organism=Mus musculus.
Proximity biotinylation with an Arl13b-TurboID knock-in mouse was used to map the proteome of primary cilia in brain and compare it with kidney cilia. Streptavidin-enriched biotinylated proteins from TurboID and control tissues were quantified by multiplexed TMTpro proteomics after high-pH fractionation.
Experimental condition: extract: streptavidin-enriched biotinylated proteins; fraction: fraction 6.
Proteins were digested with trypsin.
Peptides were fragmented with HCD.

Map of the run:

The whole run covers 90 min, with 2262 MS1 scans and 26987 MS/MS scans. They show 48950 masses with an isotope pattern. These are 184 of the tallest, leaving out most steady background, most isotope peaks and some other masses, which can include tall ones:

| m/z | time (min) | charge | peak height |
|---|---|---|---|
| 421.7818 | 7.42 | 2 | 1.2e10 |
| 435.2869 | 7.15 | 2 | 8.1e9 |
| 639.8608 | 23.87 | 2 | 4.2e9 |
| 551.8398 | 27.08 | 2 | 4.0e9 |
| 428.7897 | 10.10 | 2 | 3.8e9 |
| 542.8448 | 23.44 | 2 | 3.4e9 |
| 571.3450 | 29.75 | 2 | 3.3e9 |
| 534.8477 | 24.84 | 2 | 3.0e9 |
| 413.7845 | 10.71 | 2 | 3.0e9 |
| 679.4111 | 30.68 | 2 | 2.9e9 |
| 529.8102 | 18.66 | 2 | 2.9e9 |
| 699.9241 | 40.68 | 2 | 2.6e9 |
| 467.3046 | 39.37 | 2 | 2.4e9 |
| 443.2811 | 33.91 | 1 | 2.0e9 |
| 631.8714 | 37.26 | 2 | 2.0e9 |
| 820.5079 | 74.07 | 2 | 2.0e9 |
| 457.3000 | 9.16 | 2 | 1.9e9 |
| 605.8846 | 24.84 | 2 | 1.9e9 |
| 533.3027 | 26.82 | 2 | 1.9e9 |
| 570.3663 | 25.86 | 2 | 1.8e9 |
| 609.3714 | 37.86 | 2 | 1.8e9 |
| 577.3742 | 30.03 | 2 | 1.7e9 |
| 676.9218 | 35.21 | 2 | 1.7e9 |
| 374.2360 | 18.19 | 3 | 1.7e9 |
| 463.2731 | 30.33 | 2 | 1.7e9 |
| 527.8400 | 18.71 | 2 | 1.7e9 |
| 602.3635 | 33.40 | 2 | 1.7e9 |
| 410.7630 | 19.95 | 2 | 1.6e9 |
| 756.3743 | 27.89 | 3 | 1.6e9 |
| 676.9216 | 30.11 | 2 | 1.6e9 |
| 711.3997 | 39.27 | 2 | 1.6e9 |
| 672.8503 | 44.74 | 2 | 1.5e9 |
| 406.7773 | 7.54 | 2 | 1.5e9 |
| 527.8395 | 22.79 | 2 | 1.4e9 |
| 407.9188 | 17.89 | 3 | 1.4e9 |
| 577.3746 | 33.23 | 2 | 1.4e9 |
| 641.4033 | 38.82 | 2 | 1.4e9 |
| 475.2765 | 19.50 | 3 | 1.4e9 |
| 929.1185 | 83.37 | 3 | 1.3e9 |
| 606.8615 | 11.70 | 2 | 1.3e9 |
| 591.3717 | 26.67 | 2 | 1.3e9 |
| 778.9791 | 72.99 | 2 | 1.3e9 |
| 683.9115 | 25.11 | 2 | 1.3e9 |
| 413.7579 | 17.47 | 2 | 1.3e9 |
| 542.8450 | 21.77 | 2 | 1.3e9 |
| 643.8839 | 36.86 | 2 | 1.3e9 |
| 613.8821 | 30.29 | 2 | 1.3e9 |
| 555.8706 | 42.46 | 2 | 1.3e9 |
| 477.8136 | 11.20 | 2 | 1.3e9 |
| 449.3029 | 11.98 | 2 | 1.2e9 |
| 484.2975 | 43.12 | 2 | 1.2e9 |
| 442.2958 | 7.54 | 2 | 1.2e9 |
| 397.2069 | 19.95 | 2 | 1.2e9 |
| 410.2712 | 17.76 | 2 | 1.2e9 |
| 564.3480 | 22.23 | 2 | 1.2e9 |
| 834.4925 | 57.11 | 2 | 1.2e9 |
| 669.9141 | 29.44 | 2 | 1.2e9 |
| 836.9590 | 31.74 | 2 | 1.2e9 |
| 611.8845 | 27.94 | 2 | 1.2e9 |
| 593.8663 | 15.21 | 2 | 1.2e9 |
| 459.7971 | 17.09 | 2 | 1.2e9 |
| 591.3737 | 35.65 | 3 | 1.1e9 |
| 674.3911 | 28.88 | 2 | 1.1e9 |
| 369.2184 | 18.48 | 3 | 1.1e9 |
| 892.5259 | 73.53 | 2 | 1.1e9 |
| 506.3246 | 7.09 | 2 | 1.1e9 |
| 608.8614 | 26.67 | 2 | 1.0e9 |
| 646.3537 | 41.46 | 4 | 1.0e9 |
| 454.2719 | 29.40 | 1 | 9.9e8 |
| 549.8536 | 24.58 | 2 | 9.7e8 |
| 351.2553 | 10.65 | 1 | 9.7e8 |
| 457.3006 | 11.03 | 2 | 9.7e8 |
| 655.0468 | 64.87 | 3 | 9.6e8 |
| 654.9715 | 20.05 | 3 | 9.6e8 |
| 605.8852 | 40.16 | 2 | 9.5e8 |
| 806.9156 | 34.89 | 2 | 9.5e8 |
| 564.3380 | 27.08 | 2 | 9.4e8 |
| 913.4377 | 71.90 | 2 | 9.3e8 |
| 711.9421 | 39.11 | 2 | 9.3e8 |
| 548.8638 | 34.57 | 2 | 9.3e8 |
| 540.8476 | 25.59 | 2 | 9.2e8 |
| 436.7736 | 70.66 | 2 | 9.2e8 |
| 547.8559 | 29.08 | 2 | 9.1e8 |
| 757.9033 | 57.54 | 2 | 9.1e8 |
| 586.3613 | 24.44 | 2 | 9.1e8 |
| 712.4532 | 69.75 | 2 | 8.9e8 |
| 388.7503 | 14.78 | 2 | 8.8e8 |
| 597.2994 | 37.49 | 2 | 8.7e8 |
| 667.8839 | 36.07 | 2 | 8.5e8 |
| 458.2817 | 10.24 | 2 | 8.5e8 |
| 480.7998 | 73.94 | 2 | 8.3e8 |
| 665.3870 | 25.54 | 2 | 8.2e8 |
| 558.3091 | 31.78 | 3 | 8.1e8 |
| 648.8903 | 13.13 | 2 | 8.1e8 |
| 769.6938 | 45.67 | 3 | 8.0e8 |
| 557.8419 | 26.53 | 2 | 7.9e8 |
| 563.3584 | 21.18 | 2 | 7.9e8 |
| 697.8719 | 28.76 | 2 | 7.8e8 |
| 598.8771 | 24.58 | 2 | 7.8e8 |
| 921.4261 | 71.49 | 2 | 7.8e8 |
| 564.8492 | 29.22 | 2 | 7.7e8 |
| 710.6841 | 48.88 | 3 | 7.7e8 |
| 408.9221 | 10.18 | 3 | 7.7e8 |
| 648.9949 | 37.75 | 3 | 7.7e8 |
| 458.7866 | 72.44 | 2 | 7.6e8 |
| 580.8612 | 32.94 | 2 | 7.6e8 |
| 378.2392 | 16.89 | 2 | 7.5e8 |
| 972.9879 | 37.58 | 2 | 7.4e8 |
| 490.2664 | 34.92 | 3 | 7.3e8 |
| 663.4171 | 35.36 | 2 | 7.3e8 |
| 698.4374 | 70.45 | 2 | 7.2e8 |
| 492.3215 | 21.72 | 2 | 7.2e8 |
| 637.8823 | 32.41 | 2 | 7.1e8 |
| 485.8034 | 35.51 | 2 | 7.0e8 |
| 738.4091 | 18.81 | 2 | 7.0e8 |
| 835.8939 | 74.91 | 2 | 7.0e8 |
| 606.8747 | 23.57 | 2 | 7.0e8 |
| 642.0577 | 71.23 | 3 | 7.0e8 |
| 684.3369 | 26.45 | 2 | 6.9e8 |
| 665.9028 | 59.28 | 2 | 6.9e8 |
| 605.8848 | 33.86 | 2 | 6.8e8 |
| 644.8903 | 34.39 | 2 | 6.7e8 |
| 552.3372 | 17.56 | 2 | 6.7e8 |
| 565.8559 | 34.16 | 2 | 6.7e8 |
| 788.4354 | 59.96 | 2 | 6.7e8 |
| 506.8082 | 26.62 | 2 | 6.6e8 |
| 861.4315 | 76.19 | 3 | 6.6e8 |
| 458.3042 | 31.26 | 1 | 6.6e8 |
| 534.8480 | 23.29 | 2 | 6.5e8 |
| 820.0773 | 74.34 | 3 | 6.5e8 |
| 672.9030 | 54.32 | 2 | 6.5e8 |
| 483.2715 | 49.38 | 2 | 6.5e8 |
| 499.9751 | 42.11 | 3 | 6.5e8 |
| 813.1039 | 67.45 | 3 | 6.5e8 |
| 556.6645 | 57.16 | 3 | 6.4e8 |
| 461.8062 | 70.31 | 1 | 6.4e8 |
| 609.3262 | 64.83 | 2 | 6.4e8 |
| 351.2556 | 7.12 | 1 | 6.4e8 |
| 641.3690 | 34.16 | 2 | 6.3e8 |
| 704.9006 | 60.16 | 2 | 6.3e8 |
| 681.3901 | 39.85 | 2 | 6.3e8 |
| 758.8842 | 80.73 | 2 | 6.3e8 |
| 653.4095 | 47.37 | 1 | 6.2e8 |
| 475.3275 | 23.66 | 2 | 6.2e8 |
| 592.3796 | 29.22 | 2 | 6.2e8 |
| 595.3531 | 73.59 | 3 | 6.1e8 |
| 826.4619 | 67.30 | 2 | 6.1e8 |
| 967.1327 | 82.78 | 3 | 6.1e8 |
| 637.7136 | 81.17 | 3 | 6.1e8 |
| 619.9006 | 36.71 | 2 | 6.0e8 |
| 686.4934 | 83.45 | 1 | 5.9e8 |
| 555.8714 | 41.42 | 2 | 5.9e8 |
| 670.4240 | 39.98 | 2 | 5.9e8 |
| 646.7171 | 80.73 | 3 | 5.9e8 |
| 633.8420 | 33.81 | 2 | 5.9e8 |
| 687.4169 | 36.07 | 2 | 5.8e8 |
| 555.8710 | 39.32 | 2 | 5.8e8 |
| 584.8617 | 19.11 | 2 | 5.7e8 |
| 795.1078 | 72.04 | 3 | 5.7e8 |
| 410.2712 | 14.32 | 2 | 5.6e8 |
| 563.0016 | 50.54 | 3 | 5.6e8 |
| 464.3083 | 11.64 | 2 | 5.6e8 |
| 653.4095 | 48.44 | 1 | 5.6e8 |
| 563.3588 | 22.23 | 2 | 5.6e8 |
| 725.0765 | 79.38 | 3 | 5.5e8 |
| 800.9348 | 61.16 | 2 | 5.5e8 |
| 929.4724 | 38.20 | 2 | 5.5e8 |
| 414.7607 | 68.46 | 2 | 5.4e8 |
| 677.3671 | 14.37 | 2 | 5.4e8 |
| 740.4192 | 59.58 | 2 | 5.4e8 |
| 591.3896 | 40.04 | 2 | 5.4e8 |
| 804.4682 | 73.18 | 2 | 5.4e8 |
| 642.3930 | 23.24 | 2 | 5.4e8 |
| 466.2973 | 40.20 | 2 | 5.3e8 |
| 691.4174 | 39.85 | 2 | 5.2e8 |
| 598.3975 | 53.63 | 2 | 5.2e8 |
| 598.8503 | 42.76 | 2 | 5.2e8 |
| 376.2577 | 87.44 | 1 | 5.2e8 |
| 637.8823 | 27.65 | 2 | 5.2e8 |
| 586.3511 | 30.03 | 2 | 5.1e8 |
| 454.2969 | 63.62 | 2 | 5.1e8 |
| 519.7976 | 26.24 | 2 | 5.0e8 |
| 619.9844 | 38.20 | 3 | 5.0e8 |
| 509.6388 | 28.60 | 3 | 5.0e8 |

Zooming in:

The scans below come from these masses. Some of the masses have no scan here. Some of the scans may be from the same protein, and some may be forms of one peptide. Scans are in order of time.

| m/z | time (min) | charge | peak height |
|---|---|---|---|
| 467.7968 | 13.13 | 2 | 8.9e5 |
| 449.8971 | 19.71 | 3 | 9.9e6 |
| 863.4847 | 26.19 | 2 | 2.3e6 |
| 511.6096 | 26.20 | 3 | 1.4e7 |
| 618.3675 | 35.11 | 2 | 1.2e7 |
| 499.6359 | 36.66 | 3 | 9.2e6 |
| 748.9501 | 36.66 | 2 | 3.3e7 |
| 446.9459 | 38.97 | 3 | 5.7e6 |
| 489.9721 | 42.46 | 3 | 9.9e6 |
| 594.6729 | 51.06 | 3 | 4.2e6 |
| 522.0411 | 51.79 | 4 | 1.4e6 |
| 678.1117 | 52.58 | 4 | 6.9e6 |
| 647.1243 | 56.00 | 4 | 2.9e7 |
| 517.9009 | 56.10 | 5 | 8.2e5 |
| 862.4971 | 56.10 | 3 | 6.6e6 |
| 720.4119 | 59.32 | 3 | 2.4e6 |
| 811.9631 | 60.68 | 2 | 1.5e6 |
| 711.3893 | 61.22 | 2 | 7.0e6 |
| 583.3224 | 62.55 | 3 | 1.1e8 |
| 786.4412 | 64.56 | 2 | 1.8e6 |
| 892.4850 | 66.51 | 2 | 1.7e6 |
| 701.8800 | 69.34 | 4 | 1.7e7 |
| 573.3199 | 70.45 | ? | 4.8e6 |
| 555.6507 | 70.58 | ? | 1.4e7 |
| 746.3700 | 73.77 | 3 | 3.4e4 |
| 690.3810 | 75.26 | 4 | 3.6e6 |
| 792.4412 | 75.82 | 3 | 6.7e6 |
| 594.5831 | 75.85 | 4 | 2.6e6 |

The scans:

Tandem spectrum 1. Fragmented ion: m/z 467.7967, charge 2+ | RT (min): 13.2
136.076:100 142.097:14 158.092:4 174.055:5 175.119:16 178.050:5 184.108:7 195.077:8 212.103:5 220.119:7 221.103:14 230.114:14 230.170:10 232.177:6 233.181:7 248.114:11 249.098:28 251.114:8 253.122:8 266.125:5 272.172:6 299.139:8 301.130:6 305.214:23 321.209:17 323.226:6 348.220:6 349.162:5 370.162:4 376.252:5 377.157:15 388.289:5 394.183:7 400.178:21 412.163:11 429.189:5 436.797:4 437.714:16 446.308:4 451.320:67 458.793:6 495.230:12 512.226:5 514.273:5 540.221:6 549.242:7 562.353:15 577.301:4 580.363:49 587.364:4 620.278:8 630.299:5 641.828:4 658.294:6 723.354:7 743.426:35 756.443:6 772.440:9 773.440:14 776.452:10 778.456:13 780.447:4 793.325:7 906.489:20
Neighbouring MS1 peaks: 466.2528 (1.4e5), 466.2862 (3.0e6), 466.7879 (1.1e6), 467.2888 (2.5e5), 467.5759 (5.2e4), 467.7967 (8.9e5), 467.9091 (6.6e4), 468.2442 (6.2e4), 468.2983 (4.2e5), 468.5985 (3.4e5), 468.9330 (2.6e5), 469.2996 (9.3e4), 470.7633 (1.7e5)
Top hit: no reliable match

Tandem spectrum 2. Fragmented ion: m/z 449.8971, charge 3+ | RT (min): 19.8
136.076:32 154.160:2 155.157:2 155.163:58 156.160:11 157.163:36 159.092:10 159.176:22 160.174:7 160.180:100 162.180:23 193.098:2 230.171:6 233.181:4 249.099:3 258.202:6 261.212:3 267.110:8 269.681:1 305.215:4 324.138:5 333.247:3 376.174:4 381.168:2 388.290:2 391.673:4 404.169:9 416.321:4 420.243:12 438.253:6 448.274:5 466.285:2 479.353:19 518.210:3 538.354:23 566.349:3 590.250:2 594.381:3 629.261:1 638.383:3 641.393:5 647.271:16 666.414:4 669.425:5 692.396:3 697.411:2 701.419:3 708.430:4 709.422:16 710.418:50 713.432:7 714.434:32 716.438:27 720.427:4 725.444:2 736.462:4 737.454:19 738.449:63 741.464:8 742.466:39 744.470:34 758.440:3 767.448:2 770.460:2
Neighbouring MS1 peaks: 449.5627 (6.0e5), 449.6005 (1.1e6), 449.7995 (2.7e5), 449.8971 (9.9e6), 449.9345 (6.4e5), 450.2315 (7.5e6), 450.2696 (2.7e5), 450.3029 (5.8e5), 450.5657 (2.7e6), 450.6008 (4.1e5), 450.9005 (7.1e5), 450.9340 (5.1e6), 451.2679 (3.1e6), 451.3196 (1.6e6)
Top hit: [Acetyl]-SHHWGYSK[TMTpro]
Confidence in the match: fairly confident, 90%
Runners-up: none
Protein: Carbonic anhydrase 2 (Ca2, P00920)
Peak identities:
mz,ion
136.076,Y immonium
159.092,W immonium
249.099,b2-H2O
267.110,b2
269.681,y2²⁺
305.215,tag ion
324.138,b5²⁺
376.174,a3
404.169,b3
538.354,y2
590.250,b4
629.261,b5-H2O
647.271,b5
701.419,y3
758.440,y4

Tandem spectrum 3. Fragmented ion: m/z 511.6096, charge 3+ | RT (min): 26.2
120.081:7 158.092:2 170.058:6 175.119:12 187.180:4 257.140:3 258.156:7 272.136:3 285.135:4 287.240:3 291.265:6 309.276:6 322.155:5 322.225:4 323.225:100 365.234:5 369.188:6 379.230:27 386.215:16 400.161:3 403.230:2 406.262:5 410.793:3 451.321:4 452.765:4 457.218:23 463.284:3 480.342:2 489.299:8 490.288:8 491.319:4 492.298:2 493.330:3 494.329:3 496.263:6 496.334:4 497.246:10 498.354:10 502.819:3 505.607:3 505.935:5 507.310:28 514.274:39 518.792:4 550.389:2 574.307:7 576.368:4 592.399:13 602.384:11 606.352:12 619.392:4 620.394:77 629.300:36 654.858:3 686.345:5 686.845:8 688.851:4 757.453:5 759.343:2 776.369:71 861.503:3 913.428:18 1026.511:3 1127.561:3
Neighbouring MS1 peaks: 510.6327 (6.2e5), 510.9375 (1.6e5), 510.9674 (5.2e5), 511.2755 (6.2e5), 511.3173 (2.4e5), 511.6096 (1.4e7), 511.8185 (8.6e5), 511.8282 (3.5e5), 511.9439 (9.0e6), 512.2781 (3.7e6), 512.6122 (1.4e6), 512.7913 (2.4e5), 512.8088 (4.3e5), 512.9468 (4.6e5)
Top hit: [TMTpro]-TTLHFDQPNR
Confidence in the match: confident, 99%
Runners-up: none
Protein: RAB11-binding protein RELCH (Relch, Q148V7)
Peak identities:
mz,ion
120.081,F immonium
158.092,y1-NH3
175.119,y1
257.140,HF-CO internal
272.136,y2-NH3
285.135,HF internal
369.188,y3-NH3
379.230,b4²⁺
386.215,y3
400.161,HFD internal
406.262,b1
452.765,b5²⁺
457.218,y7²⁺
489.299,b2-H2O
496.263,y4-H2O
497.246,y4-NH3
505.607,parent-H2O³⁺
505.935,parent-NH3³⁺
507.310,b2
514.274,y4
574.307,b7²⁺
592.399,a3
602.384,b3-H2O
620.394,b3
629.300,y5
757.453,b4
759.343,y6-NH3
776.369,y6
913.428,y7
1026.511,y8
1127.561,y9

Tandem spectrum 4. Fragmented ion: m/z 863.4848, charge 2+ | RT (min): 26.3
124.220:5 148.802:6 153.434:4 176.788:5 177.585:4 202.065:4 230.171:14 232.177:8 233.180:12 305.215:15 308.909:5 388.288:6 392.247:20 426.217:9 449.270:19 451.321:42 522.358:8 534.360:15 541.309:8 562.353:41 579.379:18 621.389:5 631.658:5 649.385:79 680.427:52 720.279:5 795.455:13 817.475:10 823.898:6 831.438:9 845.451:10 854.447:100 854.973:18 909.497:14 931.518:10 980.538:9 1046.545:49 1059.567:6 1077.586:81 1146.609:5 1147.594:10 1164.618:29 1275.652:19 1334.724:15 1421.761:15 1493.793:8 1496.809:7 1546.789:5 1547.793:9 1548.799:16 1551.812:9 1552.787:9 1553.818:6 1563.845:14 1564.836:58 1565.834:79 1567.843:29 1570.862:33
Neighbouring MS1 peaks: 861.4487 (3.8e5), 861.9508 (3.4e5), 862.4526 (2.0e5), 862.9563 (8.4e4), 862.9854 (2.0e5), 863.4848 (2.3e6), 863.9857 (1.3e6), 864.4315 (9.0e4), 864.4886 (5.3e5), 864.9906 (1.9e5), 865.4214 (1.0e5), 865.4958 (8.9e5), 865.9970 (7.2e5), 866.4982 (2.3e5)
Top hit: [TMTpro]-SGLSPANDTGAK[TMTpro]
Confidence in the match: confident, 99%
Runners-up: none
Protein: Glycylpeptide N-tetradecanoyltransferase 1 (Nmt1, O70310)
Peak identities:
mz,ion
305.215,tag ion
392.247,b1
449.270,b2
451.321,y1
522.358,y2
534.360,a3
562.353,b3
579.379,y3
621.389,a4
649.385,b4
680.427,y4
795.455,y5
817.475,b6
854.973,parent-NH3²⁺
909.497,y6
931.518,b7
980.538,y7
1046.545,b8
1059.567,y8-H2O
1077.586,y8
1146.609,y9-H2O
1147.594,b9
1164.618,y9
1275.652,b11
1334.724,y11

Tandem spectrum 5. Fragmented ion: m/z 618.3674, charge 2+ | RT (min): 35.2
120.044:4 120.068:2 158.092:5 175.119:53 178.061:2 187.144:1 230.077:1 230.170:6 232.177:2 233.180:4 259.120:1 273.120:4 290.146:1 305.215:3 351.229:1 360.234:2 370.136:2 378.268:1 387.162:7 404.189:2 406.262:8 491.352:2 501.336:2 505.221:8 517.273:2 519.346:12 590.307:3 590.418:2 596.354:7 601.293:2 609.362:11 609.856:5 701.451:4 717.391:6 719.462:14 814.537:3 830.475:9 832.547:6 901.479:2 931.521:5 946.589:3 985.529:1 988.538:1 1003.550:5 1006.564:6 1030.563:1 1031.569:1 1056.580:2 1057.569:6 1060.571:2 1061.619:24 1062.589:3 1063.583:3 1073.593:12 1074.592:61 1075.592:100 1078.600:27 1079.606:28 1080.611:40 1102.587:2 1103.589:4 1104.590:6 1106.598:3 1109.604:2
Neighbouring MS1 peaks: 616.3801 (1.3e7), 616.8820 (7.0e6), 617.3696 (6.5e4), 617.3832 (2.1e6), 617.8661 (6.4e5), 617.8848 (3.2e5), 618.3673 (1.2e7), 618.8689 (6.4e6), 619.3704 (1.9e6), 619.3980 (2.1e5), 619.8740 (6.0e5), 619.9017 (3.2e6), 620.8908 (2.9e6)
Top hit: [TMTpro]-TIVTLNDR
Confidence in the match: confident, 99%
Runners-up: none
Protein: Spectrin beta chain (Sptbn2, Q68FG2)
Peak identities:
mz,ion
158.092,y1-NH3
175.119,y1
273.120,y2-NH3
290.146,y2
305.215,tag ion
378.268,a1
387.162,y3-NH3
404.189,y3
406.262,b1
491.352,a2
501.336,b2-H2O
517.273,y4
519.346,b2
590.418,a3
601.293,y5-NH3
609.362,parent-H2O²⁺
609.856,parent-NH3²⁺
701.451,b4-H2O
717.391,y6
719.462,b4
814.537,b5-H2O
830.475,y7
832.547,b5
946.589,b6
1061.619,b7

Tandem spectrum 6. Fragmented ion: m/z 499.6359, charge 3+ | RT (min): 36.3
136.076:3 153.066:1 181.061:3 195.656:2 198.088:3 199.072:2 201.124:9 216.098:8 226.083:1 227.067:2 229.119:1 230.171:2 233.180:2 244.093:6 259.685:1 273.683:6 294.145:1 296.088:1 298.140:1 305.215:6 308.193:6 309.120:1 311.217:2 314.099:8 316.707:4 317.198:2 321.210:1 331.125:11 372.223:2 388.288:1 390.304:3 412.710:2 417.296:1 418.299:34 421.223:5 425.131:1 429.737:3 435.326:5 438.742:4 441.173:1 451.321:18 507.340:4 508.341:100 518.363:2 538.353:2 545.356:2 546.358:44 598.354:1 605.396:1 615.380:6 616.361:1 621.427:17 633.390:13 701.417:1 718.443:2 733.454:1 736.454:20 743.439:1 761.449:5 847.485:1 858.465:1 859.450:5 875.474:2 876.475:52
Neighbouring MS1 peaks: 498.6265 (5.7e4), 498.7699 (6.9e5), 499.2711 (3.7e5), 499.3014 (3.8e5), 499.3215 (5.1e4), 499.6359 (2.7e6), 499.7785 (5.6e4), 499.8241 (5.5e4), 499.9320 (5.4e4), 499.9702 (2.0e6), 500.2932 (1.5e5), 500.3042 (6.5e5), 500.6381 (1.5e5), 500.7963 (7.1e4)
Top hit: [TMTpro]-LQSQDLGK[TMTpro]
Confidence in the match: confident, 99%
Runners-up: none
Protein: Spectrin beta chain (Sptbn2, Q68FG2)
Peak identities:
mz,ion
198.088,QS-H2O internal
201.124,DL-CO internal
216.098,QS internal
229.119,DL internal
244.093,QD internal
305.215,tag ion
311.217,y3²⁺
331.125,SQD internal
390.304,a1
418.299,b1
451.321,y1
508.341,y2
518.363,a2
546.358,b2
605.396,a3
615.380,b3-H2O
616.361,b3-NH3
621.427,y3
633.390,b3
718.443,y4-H2O
733.454,a4
736.454,y4
743.439,b4-H2O
761.449,b4
847.485,y5-NH3
858.465,b5-H2O
859.450,b5-NH3
876.475,b5

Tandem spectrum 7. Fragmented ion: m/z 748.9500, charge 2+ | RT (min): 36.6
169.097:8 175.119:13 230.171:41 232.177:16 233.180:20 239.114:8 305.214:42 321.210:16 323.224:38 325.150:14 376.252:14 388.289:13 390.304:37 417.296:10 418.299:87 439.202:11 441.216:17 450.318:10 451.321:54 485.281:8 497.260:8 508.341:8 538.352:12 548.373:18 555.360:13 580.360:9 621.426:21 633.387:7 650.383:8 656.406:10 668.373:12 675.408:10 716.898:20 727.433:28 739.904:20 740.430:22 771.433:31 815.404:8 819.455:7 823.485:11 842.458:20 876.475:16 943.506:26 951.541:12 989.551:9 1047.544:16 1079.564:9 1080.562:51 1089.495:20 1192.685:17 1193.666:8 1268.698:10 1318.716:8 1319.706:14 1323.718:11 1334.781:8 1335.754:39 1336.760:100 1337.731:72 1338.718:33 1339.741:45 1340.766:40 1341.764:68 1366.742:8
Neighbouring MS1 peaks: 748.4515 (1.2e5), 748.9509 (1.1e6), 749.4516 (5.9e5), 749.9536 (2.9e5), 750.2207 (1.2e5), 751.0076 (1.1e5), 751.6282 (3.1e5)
The same neutral mass as scan 6, in a different charge state and at about the same time. Shared peaks include scan 6's b1, b3, b5, y1, y2 and y3.
Top hit: [TMTpro]-LQSQDLGK[TMTpro]
Confidence in the match: confident, 98%
Runners-up: none
Protein: Spectrin beta chain (Sptbn2, Q68FG2)
Peak identities:
mz,ion
305.214,tag ion
390.304,a1
418.299,b1
451.321,y1
508.341,y2
621.426,y3
633.387,b3
740.430,parent-NH3²⁺
876.475,b5
951.541,y6
989.551,b6

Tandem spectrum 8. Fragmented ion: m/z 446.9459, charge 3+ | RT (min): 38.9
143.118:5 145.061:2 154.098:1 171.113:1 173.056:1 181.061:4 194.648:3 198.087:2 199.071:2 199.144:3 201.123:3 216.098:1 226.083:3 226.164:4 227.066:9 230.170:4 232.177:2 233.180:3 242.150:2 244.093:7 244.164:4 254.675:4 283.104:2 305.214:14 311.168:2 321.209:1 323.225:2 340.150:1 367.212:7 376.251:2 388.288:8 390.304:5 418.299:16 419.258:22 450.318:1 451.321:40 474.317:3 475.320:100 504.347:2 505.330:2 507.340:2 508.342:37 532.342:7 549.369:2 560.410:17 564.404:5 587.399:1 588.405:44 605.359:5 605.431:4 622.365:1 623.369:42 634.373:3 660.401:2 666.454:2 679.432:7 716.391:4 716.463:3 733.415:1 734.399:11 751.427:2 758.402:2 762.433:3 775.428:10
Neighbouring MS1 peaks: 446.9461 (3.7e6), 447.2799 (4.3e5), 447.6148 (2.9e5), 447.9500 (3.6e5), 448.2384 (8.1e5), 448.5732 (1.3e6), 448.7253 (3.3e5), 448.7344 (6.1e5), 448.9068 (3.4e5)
Top hit: [TMTpro]-LGLQDGK[TMTpro]
Confidence in the match: confident, 99%
Runners-up: none
Protein: Spectrin beta chain (Sptbn2, Q68FG2)
Peak identities:
mz,ion
143.118,GL-CO internal
145.061,DG-CO internal
171.113,GL internal
173.056,DG internal
216.098,QD-CO internal
226.164,y1²⁺
242.150,LQ internal
244.093,QD internal
254.675,y2²⁺
305.214,tag ion
367.212,y4-H2O²⁺
390.304,a1
418.299,b1
451.321,y1
475.320,b2
508.342,y2
560.410,a3
588.405,b3
605.359,y3-H2O
623.369,y3
716.463,b4
733.415,y4-H2O
734.399,y4-NH3
751.427,y4

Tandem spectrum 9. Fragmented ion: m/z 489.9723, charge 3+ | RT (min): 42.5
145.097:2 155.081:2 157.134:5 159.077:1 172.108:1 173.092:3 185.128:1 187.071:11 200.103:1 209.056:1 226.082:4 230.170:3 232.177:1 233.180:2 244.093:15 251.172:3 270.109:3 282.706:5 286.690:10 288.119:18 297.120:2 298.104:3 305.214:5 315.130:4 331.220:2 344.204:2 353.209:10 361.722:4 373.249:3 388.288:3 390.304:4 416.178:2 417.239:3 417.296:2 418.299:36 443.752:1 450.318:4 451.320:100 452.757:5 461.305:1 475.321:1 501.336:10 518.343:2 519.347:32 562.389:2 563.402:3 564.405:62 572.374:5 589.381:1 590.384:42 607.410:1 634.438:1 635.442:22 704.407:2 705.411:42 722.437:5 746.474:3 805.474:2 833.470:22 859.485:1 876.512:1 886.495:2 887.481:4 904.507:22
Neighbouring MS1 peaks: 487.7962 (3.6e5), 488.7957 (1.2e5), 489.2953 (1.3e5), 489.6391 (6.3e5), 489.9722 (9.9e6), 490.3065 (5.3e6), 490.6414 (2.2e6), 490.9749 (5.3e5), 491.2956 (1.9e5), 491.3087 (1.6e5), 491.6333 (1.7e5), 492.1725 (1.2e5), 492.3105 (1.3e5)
Top hit: [TMTpro]-ITADQALK[TMTpro]
Confidence in the match: confident, 99%
Runners-up: none
Protein: Calcium/calmodulin-dependent protein kinase type II subunit gamma (Camk2g, Q923T9)
Peak identities:
mz,ion
145.097,TA-CO internal
155.081,TA-H2O internal
157.134,AL-CO internal
159.077,AD-CO internal
172.108,QA-CO internal
173.092,TA internal
185.128,AL internal
187.071,AD internal
200.103,QA internal
244.093,DQ internal
270.109,TAD-H2O internal
282.706,y2²⁺
288.119,TAD internal
305.214,tag ion
315.130,ADQ internal
390.304,a1
416.178,TADQ internal
418.299,b1
451.320,y1
501.336,b2-H2O
519.347,b2
562.389,a3
564.405,y2
572.374,b3-H2O
590.384,b3
635.442,y3
705.411,b4
746.474,y4-NH3
805.474,a5
833.470,b5
876.512,a6
886.495,b6-H2O
887.481,b6-NH3
904.507,b6

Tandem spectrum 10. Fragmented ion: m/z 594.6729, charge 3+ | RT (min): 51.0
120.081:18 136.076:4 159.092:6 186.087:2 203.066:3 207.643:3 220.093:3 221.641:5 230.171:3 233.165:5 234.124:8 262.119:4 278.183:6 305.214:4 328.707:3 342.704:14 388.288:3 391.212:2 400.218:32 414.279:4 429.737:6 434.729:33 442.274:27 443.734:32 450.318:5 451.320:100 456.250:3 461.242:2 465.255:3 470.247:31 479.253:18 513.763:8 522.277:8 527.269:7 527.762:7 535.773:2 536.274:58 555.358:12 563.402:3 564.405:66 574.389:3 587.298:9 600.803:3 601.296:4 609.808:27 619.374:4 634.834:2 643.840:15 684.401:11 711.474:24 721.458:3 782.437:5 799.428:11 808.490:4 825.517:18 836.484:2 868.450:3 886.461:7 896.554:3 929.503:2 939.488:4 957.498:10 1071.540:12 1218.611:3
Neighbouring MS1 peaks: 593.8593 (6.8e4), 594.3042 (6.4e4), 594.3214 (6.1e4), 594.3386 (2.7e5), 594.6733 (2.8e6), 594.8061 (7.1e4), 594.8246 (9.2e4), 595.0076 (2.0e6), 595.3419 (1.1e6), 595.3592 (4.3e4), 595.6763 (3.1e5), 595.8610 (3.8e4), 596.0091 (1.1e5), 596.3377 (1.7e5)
Top hit: [TMTpro]-HLEDSANFIK[TMTpro]
Confidence in the match: confident, 99%
Runners-up: none
Protein: Sarcoplasmic/endoplasmic reticulum calcium ATPase 2 (Atp2a2, O55143)
Peak identities:
mz,ion
120.081,F immonium
186.087,AN internal
203.066,DS internal
221.641,b1²⁺
234.124,NF-CO internal
262.119,NF internal
278.183,b2²⁺
305.214,tag ion
342.704,b3²⁺
391.212,b4-H2O²⁺
400.218,b4²⁺
414.279,a1
434.729,b5-H2O²⁺
442.274,b1
443.734,b5²⁺
451.320,y1
470.247,b6-H2O²⁺
479.253,b6²⁺
527.269,b7-H2O²⁺
527.762,b7-NH3²⁺
536.274,b7²⁺
555.358,b2
564.405,y2
600.803,b8-H2O²⁺
601.296,b8-NH3²⁺
609.808,b8²⁺
684.401,b3
711.474,y3
799.428,b4
808.490,y4-NH3
825.517,y4
868.450,b5-H2O
886.461,b5
896.554,y5
929.503,a6
939.488,b6-H2O
957.498,b6
1071.540,b7
1218.611,b8

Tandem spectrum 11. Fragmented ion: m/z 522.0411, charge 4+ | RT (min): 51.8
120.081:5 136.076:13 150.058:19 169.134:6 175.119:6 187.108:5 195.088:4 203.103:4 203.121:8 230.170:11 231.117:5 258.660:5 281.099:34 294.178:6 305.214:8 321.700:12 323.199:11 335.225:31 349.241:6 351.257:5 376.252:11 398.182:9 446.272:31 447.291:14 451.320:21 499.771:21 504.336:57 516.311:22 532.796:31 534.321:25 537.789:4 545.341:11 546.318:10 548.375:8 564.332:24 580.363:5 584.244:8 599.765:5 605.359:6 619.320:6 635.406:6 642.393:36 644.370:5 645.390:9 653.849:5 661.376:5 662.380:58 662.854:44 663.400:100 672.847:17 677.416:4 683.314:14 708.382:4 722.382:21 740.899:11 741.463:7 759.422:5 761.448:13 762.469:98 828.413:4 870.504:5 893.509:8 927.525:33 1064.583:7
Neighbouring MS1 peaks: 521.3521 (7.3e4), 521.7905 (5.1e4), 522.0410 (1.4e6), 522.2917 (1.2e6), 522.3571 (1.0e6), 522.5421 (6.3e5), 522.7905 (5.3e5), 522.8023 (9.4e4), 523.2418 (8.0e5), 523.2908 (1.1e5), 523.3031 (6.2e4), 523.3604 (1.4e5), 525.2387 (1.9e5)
Top hit: [TMTpro]-AASAGVPYHGEVPVSLAR
Confidence in the match: confident, 99%
Runners-up: none
Protein: Spectrin beta chain (Sptbn2, Q68FG2)
Peak identities:
mz,ion
136.076,Y immonium
175.119,y1
187.108,VS internal
195.088,HG internal
305.214,tag ion
321.700,y6²⁺
376.252,b1
398.182,PYH internal
446.272,y4
447.291,b2
516.311,b3-H2O
532.796,y10²⁺
534.321,b3
545.341,y5
584.244,PYHGE internal
605.359,b4
642.393,y6
644.370,b5-H2O
653.849,y12-H2O²⁺
662.380,b5
662.854,y12²⁺
672.847,b11²⁺
683.314,PYHGEV internal
722.382,b12²⁺
740.899,y14²⁺
741.463,y7
761.448,b6
870.504,y8
927.525,y9
1064.583,y10

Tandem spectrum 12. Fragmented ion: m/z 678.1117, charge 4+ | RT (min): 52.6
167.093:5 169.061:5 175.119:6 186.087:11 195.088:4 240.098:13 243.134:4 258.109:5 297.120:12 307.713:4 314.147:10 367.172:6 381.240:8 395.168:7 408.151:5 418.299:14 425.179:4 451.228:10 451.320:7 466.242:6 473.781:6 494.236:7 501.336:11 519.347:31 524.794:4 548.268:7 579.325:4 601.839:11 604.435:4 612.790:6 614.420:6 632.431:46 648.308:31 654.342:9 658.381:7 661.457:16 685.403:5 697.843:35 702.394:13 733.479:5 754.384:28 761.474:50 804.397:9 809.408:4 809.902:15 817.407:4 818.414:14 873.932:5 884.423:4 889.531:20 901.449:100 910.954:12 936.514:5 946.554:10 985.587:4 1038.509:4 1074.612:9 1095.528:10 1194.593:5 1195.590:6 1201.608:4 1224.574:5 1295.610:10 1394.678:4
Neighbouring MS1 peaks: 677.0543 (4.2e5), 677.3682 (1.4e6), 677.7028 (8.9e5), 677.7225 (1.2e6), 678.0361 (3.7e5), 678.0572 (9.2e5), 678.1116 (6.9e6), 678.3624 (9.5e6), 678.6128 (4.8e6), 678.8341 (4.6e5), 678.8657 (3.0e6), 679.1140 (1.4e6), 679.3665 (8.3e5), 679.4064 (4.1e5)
Top hit: [TMTpro]-LTLEQGQQLVAEGHPGANQASTR
Confidence in the match: confident, 99%
Runners-up: none
Protein: Spectrin beta chain (Sptbn2, Q68FG2)
Peak identities:
mz,ion
167.093,GH-CO internal
175.119,y1
186.087,QG internal
195.088,GH internal
240.098,EQ-H2O internal
243.134,LE internal
258.109,EQ internal
314.147,QGQ internal
395.168,AEGH internal
418.299,b1
451.228,y9²⁺
501.336,b2-H2O
519.347,b2
548.268,y11²⁺
604.435,a3
612.790,y12²⁺
614.420,b3-H2O
632.431,b3
648.308,y13²⁺
697.843,y14²⁺
733.479,a4
754.384,y15²⁺
761.474,b4
804.397,y8
809.408,y16-H2O²⁺
809.902,y16-NH3²⁺
818.414,y16²⁺
873.932,y17-NH3²⁺
884.423,y9-NH3
889.531,b5
901.449,y9
910.954,y18²⁺
946.554,b6
1038.509,y10
1074.612,b7
1095.528,y11
1224.574,y12
1295.610,y13
1394.678,y14

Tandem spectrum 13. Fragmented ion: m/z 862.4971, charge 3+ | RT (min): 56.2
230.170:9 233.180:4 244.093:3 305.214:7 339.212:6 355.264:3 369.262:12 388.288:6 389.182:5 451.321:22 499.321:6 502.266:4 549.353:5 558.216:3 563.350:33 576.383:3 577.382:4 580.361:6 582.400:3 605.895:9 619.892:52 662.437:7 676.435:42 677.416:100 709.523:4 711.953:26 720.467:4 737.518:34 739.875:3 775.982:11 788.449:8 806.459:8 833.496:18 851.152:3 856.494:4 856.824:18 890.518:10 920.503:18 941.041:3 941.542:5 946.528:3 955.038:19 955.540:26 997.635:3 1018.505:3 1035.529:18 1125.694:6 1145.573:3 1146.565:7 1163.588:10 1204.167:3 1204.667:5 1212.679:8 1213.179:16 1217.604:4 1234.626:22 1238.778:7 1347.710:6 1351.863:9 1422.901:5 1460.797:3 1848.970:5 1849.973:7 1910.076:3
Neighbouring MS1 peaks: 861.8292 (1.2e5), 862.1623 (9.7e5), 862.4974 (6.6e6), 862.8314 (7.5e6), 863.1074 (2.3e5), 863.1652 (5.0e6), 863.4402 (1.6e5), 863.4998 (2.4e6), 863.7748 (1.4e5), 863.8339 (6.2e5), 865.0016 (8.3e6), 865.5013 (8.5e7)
Top hit: [TMTpro]-K[TMTpro]PYQLIAQDNEPEK[TMTpro]
Confidence in the match: confident, 99%
Runners-up: none
Protein: Excitatory amino acid transporter 1 (Slc1a3, P56564)
Peak identities:
mz,ion
244.093,QD internal
305.214,tag ion
339.212,y3²⁺
369.262,b1²⁺
389.182,PYQ internal
451.321,y1
499.321,b3²⁺
502.266,PYQL internal
563.350,b4²⁺
580.361,y2
619.892,b5²⁺
676.435,b6²⁺
677.416,y3
709.523,a1
711.953,b7²⁺
737.518,b1
775.982,b8²⁺
788.449,y4-H2O
806.459,y4
833.496,b9²⁺
856.494,parent-H2O³⁺
856.824,parent-NH3³⁺
890.518,b10²⁺
920.503,y5
946.528,b11-NH3²⁺
955.038,b11²⁺
955.540,b11²⁺ M+1
997.635,b3
1018.505,y6-NH3
1035.529,y6
1125.694,b4
1145.573,y7-H2O
1146.565,y7-NH3
1163.588,y7
1217.604,y8-NH3
1234.626,y8
1238.778,b5
1347.710,y9
1351.863,b6
1422.901,b7
1460.797,y10
1848.970,y13
1849.973,y13 M+1

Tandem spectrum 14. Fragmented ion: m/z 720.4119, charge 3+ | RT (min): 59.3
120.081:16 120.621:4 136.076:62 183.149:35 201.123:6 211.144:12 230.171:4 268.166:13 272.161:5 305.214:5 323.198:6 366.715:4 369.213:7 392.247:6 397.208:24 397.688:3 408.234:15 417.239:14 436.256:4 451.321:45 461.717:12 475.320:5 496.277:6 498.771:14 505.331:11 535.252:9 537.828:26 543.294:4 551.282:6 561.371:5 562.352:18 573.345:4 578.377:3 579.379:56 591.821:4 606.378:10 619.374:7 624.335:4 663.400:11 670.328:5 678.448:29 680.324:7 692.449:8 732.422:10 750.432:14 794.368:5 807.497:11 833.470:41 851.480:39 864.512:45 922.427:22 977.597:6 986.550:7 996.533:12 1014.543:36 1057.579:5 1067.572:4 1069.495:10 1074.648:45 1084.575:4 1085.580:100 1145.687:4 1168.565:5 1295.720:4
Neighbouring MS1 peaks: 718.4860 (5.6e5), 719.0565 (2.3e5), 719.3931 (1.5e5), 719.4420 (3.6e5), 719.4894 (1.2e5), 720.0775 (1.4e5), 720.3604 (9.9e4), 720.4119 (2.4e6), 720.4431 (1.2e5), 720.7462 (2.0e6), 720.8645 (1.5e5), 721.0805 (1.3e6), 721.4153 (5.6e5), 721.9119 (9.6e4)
Top hit: [TMTpro]-SITGSTYAPIGEVQK[TMTpro]
Confidence in the match: confident, 99%
Runners-up: none
Protein: Sarcoplasmic/endoplasmic reticulum calcium ATPase 2 (Atp2a2, O55143)
Peak identities:
mz,ion
136.076,Y immonium
183.149,PI-CO internal
211.144,PI internal
268.166,PIG internal
272.161,ITG internal
305.214,tag ion
392.247,b1
397.208,PIGE internal
451.321,y1
496.277,PIGEV internal
505.331,b2
537.828,y7²⁺
561.371,y2-H2O
562.352,y2-NH3
573.345,y8²⁺
579.379,y2
606.378,b3
624.335,PIGEVQ internal
663.400,b4
678.448,y3
732.422,b5-H2O
750.432,b5
807.497,y4
833.470,b6-H2O
851.480,b6
864.512,y5
977.597,y6
986.550,a7
996.533,b7-H2O
1014.543,b7
1057.579,a8
1067.572,b8-H2O
1074.648,y7
1085.580,b8
1145.687,y8
1295.720,b10

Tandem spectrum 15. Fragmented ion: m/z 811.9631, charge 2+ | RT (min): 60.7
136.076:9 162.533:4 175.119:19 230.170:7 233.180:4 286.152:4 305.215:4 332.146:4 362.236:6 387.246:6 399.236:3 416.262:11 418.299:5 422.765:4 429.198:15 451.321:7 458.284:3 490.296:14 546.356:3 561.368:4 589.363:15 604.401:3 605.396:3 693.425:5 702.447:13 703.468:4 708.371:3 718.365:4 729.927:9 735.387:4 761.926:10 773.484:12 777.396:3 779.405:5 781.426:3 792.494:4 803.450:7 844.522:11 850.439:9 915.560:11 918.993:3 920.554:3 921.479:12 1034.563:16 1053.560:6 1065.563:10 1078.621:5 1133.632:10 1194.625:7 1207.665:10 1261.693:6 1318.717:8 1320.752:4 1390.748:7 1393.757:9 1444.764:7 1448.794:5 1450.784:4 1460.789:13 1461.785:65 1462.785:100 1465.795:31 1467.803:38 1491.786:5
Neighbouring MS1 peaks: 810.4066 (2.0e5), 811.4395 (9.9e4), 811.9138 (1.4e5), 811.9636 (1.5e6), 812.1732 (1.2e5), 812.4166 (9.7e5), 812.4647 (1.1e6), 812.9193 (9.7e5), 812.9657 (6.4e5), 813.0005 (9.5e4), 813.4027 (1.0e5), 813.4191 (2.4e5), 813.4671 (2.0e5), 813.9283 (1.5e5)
Top hit: [TMTpro]-GQVLAAAYELQR
Confidence in the match: confident, 99%
Runners-up: none
Protein: Spectrin beta chain (Sptbn2, Q68FG2)
Peak identities:
mz,ion
136.076,Y immonium
175.119,y1
286.152,y2-NH3
305.215,tag ion
362.236,b1
399.236,y3-NH3
416.262,y3
490.296,b2
561.368,a3
589.363,b3
702.447,b4
708.371,y5
773.484,b5
779.405,y6
803.450,parent-NH3²⁺
844.522,b6
850.439,y7
915.560,b7
921.479,y8
1034.563,y9
1078.621,b8
1133.632,y10
1207.665,b9
1261.693,y11
1320.752,b10

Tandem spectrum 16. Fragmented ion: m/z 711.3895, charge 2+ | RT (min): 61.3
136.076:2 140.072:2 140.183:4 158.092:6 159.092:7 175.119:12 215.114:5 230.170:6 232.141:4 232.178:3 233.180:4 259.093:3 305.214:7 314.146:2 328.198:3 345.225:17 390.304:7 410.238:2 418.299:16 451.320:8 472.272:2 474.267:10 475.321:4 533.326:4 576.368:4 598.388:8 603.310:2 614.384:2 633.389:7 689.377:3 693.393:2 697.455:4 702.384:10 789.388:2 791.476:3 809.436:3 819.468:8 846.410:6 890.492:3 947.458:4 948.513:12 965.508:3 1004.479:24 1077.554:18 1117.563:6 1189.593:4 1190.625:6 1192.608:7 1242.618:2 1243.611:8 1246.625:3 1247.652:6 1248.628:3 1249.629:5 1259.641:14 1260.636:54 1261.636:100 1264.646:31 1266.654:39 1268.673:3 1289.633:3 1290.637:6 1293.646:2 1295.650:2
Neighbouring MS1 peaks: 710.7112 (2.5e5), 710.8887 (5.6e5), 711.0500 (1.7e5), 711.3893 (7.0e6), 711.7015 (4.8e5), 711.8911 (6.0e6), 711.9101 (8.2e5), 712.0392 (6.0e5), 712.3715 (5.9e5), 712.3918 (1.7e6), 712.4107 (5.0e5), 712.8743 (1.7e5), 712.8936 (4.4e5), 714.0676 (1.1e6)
Top hit: [TMTpro]-LGTGWEELGR
Confidence in the match: confident, 99%
Runners-up: none
Protein: Spectrin beta chain (Sptbn2, Q68FG2)
Peak identities:
mz,ion
158.092,y1-NH3
159.092,W immonium
175.119,y1
215.114,y2-NH3
232.141,y2
305.214,tag ion
328.198,y3-NH3
345.225,y3
390.304,a1
418.299,b1
474.267,y4
475.321,b2
576.368,b3
603.310,y5
633.389,b4
702.384,parent-H2O²⁺
789.388,y6
791.476,a5
819.468,b5
846.410,y7
947.458,y8
948.513,b6
1004.479,y9
1077.554,b7
1247.652,b9

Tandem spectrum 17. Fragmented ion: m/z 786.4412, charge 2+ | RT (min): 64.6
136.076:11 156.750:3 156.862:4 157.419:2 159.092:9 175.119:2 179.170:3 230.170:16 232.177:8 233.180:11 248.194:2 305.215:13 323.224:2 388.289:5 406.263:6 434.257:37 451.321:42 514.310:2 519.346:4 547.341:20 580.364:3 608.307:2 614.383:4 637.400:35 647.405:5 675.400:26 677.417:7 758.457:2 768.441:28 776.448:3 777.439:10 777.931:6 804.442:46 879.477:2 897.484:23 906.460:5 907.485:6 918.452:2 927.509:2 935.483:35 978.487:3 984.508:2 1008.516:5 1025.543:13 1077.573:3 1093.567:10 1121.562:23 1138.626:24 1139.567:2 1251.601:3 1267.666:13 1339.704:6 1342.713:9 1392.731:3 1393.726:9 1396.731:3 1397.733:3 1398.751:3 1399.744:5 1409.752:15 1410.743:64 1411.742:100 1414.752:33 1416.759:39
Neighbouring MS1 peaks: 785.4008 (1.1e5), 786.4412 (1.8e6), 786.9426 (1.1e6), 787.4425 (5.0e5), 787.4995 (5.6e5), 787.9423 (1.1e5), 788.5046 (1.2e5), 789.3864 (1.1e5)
Top hit: [TMTpro]-ELQEMWK[TMTpro]
Confidence in the match: confident, 99%
Runners-up: none
Protein: Spectrin beta chain (Sptbn2, Q68FG2)
Peak identities:
mz,ion
159.092,W immonium
305.215,tag ion
406.263,a1
434.257,b1
451.321,y1
519.346,a2
547.341,b2
637.400,y2
647.405,a3
675.400,b3
768.441,y3
776.448,a4
777.439,parent-H2O²⁺
777.931,parent-NH3²⁺
804.442,b4
879.477,y4-H2O
897.484,y4
907.485,a5
918.452,b5-NH3
935.483,b5
1008.516,y5-NH3
1025.543,y5
1093.567,a6
1121.562,b6
1138.626,y6

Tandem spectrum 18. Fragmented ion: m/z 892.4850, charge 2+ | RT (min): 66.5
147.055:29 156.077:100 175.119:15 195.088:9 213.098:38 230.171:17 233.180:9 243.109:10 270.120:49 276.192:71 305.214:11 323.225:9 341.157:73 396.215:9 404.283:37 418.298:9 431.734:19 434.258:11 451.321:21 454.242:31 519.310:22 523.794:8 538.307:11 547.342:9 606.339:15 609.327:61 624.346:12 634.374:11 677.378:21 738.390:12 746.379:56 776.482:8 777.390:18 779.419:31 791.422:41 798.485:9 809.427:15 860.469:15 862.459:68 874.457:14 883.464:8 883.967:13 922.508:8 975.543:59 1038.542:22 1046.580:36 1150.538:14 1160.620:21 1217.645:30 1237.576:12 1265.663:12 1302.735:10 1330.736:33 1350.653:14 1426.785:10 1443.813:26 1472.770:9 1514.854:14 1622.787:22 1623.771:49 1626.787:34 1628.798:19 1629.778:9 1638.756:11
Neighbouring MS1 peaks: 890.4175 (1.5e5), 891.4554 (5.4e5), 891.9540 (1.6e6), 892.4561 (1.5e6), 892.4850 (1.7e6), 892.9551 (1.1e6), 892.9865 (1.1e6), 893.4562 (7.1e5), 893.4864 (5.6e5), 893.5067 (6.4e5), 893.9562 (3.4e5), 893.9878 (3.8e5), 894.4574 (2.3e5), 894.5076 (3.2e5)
Top hit: [TMTpro]-VDSANALANGLIAGGH
Confidence in the match: confident, 99%
Runners-up: none
Protein: Spectrin beta chain (Sptbn2, Q68FG2)
Peak identities:
mz,ion
156.077,y1
195.088,y2-H2O
213.098,y2
243.109,ANG internal
270.120,y3
305.214,tag ion
341.157,y4
404.283,b1
454.242,y5
519.310,b2
606.339,b3
624.346,y7
677.378,b4
738.390,y8
791.422,b5
809.427,y9
862.459,b6
883.967,parent-NH3²⁺
922.508,y10
975.543,b7
1046.580,b8
1160.620,b9
1217.645,b10
1265.663,y14
1302.735,a11
1330.736,b11
1426.785,b12-NH3
1443.813,b12
1514.854,b13

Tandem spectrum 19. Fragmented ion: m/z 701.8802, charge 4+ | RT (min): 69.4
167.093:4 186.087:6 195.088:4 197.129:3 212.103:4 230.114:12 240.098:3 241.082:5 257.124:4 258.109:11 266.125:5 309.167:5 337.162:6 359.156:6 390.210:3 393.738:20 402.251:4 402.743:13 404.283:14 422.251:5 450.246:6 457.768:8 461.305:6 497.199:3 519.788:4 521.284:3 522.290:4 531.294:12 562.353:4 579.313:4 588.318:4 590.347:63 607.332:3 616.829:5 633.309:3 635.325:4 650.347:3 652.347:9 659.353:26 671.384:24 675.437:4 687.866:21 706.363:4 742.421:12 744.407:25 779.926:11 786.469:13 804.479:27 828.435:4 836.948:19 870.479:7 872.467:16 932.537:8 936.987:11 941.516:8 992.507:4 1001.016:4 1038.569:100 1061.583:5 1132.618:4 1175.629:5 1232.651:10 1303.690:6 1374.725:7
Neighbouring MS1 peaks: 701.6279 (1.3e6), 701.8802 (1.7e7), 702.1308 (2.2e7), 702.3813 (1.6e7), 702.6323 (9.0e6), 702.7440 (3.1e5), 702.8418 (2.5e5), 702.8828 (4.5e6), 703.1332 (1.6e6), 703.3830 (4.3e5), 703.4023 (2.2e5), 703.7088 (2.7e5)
Top hit: [TMTpro]-VGELTQEANALAAGHPAQAPAINTR
Confidence in the match: confident, 99%
Runners-up: none
Protein: Spectrin beta chain (Sptbn2, Q68FG2)
Peak identities:
mz,ion
167.093,GH-CO internal
186.087,AN internal
195.088,GH internal
212.103,TQ-H2O internal
230.114,TQ internal
240.098,QE-H2O internal
257.124,ANA internal
258.109,QE internal
266.125,AGH internal
337.162,AAGH internal
359.156,TQE internal
390.210,y3
404.283,b1
461.305,b2
519.788,y10²⁺
562.353,a3
579.313,y11-H2O²⁺
588.318,y11²⁺
590.347,b3
616.829,y12²⁺
652.347,y13²⁺
671.384,y6
687.866,y14²⁺
742.421,y7
744.407,y15²⁺
779.926,y16²⁺
786.469,b5-H2O
804.479,b5
828.435,y17-NH3²⁺
836.948,y17²⁺
870.479,y8
872.467,y18²⁺
932.537,b6
936.987,y19²⁺
941.516,y9
992.507,y20-NH3²⁺
1001.016,y20²⁺
1038.569,y10
1061.583,b7
1132.618,b8
1175.629,y11
1232.651,y12
1303.690,y13
1374.725,y14

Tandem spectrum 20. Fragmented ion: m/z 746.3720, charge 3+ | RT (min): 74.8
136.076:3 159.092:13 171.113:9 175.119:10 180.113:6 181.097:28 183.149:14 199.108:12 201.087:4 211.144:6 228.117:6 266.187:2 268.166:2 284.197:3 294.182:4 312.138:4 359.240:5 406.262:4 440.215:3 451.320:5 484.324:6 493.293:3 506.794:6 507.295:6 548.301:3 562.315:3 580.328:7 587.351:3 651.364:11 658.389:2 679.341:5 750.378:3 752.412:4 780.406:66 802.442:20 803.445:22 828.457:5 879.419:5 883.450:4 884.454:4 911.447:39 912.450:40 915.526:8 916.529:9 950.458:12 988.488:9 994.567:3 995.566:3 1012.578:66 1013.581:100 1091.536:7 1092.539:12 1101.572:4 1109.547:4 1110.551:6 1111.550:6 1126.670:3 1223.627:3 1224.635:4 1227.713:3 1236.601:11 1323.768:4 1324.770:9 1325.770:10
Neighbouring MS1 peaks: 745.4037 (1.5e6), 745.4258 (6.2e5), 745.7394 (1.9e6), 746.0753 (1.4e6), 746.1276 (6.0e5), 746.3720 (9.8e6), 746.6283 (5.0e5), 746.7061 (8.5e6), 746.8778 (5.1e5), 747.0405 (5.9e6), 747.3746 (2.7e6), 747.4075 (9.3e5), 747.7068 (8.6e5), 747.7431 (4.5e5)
Top hit: [TMTpro]-DAGMAEAWLC[Carbamidomethyl]SQEPLVR
Confidence in the match: fairly confident, 90%
Runners-up: none
Protein: Spectrin beta chain (Sptbn2, Q68FG2)
Peak identities:
mz,ion
159.092,W immonium
175.119,y1
484.324,y4
548.301,b3
679.341,b4
750.378,b5
828.457,y7
879.419,b6
950.458,b7
988.488,y8
1101.572,y9

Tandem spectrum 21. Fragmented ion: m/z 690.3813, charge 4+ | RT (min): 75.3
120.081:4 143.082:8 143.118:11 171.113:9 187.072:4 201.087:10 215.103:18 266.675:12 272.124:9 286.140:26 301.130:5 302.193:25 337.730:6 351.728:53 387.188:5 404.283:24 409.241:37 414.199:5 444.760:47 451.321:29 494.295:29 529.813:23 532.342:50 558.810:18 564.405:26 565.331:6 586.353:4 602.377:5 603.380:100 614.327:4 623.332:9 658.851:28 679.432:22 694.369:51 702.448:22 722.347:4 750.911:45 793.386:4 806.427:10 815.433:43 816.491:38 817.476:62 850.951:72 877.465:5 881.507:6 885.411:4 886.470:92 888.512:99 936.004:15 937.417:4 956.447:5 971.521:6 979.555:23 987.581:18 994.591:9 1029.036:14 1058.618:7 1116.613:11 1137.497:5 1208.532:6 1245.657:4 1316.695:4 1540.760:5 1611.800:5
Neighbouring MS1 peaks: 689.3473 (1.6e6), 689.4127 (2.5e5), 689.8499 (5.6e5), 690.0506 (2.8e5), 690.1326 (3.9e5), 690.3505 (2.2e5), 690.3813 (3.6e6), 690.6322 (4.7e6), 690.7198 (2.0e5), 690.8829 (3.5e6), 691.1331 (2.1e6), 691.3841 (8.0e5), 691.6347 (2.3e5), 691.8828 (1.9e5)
Top hit: [TMTpro]-VQAVDAVAAELAAEHYHDIK[TMTpro]
Confidence in the match: confident, 99%
Runners-up: none
Protein: Spectrin beta chain (Sptbn2, Q68FG2)
Peak identities:
mz,ion
143.082,AA internal
143.118,AV-CO internal
171.113,AV internal
187.072,DA internal
201.087,AE internal
215.103,VD internal
272.124,AAE internal
286.140,AVD internal
301.130,HY internal
404.283,b1
414.199,QAVD internal
451.321,y1
532.342,b2
558.810,y6²⁺
564.405,y2
586.353,b3-NH3
603.380,b3
614.327,y7-H2O²⁺
623.332,y7²⁺
658.851,y8²⁺
679.432,y3
694.369,y9²⁺
702.448,b4
750.911,y10²⁺
806.427,y11-H2O²⁺
815.433,y11²⁺
816.491,y4
817.476,b5
850.951,y12²⁺
877.465,y13-H2O²⁺
886.470,y13²⁺
888.512,b6
936.004,y14²⁺
971.521,y15²⁺
979.555,y5
987.581,b7
1029.036,y16²⁺
1058.618,b8
1116.613,y6
1245.657,y7
1316.695,y8

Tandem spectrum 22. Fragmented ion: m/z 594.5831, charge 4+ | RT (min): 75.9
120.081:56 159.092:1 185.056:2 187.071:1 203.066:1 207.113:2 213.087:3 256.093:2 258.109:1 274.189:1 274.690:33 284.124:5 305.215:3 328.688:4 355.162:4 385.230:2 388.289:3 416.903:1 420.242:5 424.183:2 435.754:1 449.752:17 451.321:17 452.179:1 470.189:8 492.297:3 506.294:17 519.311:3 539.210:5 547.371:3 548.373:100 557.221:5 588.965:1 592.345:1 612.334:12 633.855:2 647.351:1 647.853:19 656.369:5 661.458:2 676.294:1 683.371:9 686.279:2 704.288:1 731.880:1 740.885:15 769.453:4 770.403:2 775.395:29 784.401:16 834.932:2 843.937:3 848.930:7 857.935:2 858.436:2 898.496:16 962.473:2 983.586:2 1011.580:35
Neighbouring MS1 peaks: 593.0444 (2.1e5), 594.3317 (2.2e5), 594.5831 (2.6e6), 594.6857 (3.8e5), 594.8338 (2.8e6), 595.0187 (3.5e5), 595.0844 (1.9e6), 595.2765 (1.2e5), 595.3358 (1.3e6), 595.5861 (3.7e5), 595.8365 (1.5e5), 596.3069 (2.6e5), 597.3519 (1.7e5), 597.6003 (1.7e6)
Top hit: [TMTpro]-DVHLEIPDAADSFIPK[TMTpro]
Confidence in the match: confident, 99%
Runners-up: none
Protein: RAB11-binding protein RELCH (Relch, Q148V7)
Peak identities:
mz,ion
120.081,F immonium
185.056,DS-H2O internal
187.071,DA internal
203.066,DS internal
213.087,PD internal
258.109,DAA internal
274.690,y2²⁺
284.124,PDA internal
305.215,tag ion
328.688,b3²⁺
355.162,PDAA internal
385.230,b4²⁺
420.242,b1
449.752,b5²⁺
451.321,y1
470.189,PDAAD internal
506.294,b6²⁺
519.311,b2
548.373,y2
557.221,PDAADS internal
612.334,b8²⁺
647.853,b9²⁺
656.369,b3
661.458,y3
683.371,b10²⁺
731.880,b11-H2O²⁺
740.885,b11²⁺
769.453,b4
775.395,b12-H2O²⁺
784.401,b12²⁺
848.930,b13-H2O²⁺
857.935,b13²⁺
858.436,b13²⁺ M+1
898.496,b5
983.586,a6
1011.580,b6

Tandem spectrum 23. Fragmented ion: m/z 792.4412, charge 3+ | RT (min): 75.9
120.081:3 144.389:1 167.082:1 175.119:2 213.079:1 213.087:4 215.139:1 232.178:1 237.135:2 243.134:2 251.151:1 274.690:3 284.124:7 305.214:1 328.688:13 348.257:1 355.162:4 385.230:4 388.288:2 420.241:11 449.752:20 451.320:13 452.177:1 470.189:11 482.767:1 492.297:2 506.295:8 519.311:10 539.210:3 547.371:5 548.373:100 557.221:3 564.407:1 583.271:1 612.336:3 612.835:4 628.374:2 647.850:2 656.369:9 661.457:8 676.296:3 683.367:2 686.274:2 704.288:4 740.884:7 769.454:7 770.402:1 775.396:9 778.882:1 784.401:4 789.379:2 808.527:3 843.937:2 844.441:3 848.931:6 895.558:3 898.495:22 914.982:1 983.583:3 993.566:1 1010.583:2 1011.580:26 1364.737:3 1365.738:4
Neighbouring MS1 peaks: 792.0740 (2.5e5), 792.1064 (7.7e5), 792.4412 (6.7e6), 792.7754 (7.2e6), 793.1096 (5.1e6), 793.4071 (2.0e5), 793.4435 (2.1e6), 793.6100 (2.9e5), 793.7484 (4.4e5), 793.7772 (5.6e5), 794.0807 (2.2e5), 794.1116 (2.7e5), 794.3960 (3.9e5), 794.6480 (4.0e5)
Same neutral mass as scan 22, at another charge and at about the same time. Shared peaks include that scan's b9²⁺, b10²⁺, b11²⁺, b12²⁺, y1, y2, y2²⁺ and y3.
Top hit: [TMTpro]-DVHLEIPDAADSFIPK[TMTpro]
Confidence in the match: confident, 99%
Runners-up: none
Protein: RAB11-binding protein RELCH (Relch, Q148V7)
Peak identities:
mz,ion
120.081,F immonium
213.087,PD internal
215.139,LE-CO internal
237.135,VH internal
243.134,LE internal
251.151,HL internal
274.690,y2²⁺
284.124,PDA internal
305.214,tag ion
328.688,b3²⁺
355.162,PDAA internal
385.230,b4²⁺
420.241,b1
449.752,b5²⁺
451.320,y1
470.189,PDAAD internal
506.295,b6²⁺
519.311,b2
548.373,y2
557.221,PDAADS internal
612.336,b8²⁺
612.835,b8²⁺ M+1
628.374,a3
647.850,b9²⁺
656.369,b3
661.457,y3
683.367,b10²⁺
740.884,b11²⁺
769.454,b4
775.396,b12-H2O²⁺
784.401,b12²⁺
808.527,y4
848.931,b13-H2O²⁺
895.558,y5
898.495,b5
983.583,a6
993.566,b6-H2O
1010.583,y6
1011.580,b6
1364.737,y10
1365.738,b10

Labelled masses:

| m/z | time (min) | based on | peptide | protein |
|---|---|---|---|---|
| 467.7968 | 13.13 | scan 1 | no label | - |
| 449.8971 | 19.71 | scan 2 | [Acetyl]-SHHWGYSK[TMTpro] | Ca2 |
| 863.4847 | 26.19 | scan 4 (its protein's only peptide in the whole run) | [TMTpro]-SGLSPANDTGAK[TMTpro] | Nmt1 (rests on one peptide) |
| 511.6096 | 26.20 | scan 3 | [TMTpro]-TTLHFDQPNR | Relch |
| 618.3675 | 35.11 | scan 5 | [TMTpro]-TIVTLNDR | Sptbn2 |
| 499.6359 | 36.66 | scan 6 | [TMTpro]-LQSQDLGK[TMTpro] | Sptbn2 |
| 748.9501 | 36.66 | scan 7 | [TMTpro]-LQSQDLGK[TMTpro] | Sptbn2 |
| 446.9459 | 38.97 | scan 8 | [TMTpro]-LGLQDGK[TMTpro] | Sptbn2 |
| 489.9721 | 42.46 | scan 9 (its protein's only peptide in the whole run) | [TMTpro]-ITADQALK[TMTpro] | Camk2g (rests on one peptide) |
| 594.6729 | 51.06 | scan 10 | [TMTpro]-HLEDSANFIK[TMTpro] | Atp2a2 |
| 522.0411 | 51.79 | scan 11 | [TMTpro]-AASAGVPYHGEVPVSLAR | Sptbn2 |
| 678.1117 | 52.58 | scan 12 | [TMTpro]-LTLEQGQQLVAEGHPGANQASTR | Sptbn2 |
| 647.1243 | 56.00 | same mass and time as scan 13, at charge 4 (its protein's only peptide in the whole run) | [TMTpro]-K[TMTpro]PYQLIAQDNEPEK[TMTpro] | Slc1a3 (rests on one peptide) |
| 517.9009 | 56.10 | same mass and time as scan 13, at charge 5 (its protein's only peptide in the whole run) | [TMTpro]-K[TMTpro]PYQLIAQDNEPEK[TMTpro] | Slc1a3 (rests on one peptide) |
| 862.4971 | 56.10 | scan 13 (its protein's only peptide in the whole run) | [TMTpro]-K[TMTpro]PYQLIAQDNEPEK[TMTpro] | Slc1a3 (rests on one peptide) |
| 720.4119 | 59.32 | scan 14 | [TMTpro]-SITGSTYAPIGEVQK[TMTpro] | Atp2a2 |
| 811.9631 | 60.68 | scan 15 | [TMTpro]-GQVLAAAYELQR | Sptbn2 |
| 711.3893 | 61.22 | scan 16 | [TMTpro]-LGTGWEELGR | Sptbn2 |
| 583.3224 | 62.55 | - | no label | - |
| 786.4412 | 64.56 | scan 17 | [TMTpro]-ELQEMWK[TMTpro] | Sptbn2 |
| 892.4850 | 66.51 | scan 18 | [TMTpro]-VDSANALANGLIAGGH | Sptbn2 |
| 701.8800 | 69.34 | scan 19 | [TMTpro]-VGELTQEANALAAGHPAQAPAINTR | Sptbn2 |
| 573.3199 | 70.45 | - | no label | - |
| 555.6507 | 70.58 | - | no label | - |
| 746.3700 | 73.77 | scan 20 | [TMTpro]-DAGMAEAWLC[Carbamidomethyl]SQEPLVR | Sptbn2 |
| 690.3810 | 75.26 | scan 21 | [TMTpro]-VQAVDAVAAELAAEHYHDIK[TMTpro] | Sptbn2 |
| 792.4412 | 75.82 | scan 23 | [TMTpro]-DVHLEIPDAADSFIPK[TMTpro] | Relch |
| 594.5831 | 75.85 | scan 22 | [TMTpro]-DVHLEIPDAADSFIPK[TMTpro] | Relch |

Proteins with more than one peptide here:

- Scans 3, 22 and 23: 2 peptides of RAB11-binding protein RELCH (Relch, Q148V7). These scans cover residues 435-450 and 474-483 of its 1216 residues.
- Scans 5, 6, 7, 8, 11, 12, 15, 16, 17, 18, 19, 20 and 21: 12 peptides of Spectrin beta chain (Sptbn2, Q68FG2). These scans cover residues 324-331, 481-500, 554-561, 699-721, 1015-1039, 1150-1159, 1565-1571, 1751-1766, 1794-1805, 2021-2037, 2263-2280 and 2298-2304 of its 2388 residues.
- Scans 10 and 14: 2 peptides of Sarcoplasmic/endoplasmic reticulum calcium ATPase 2 (Atp2a2, O55143). These scans cover residues 383-397 and 576-585 of its 1044 residues.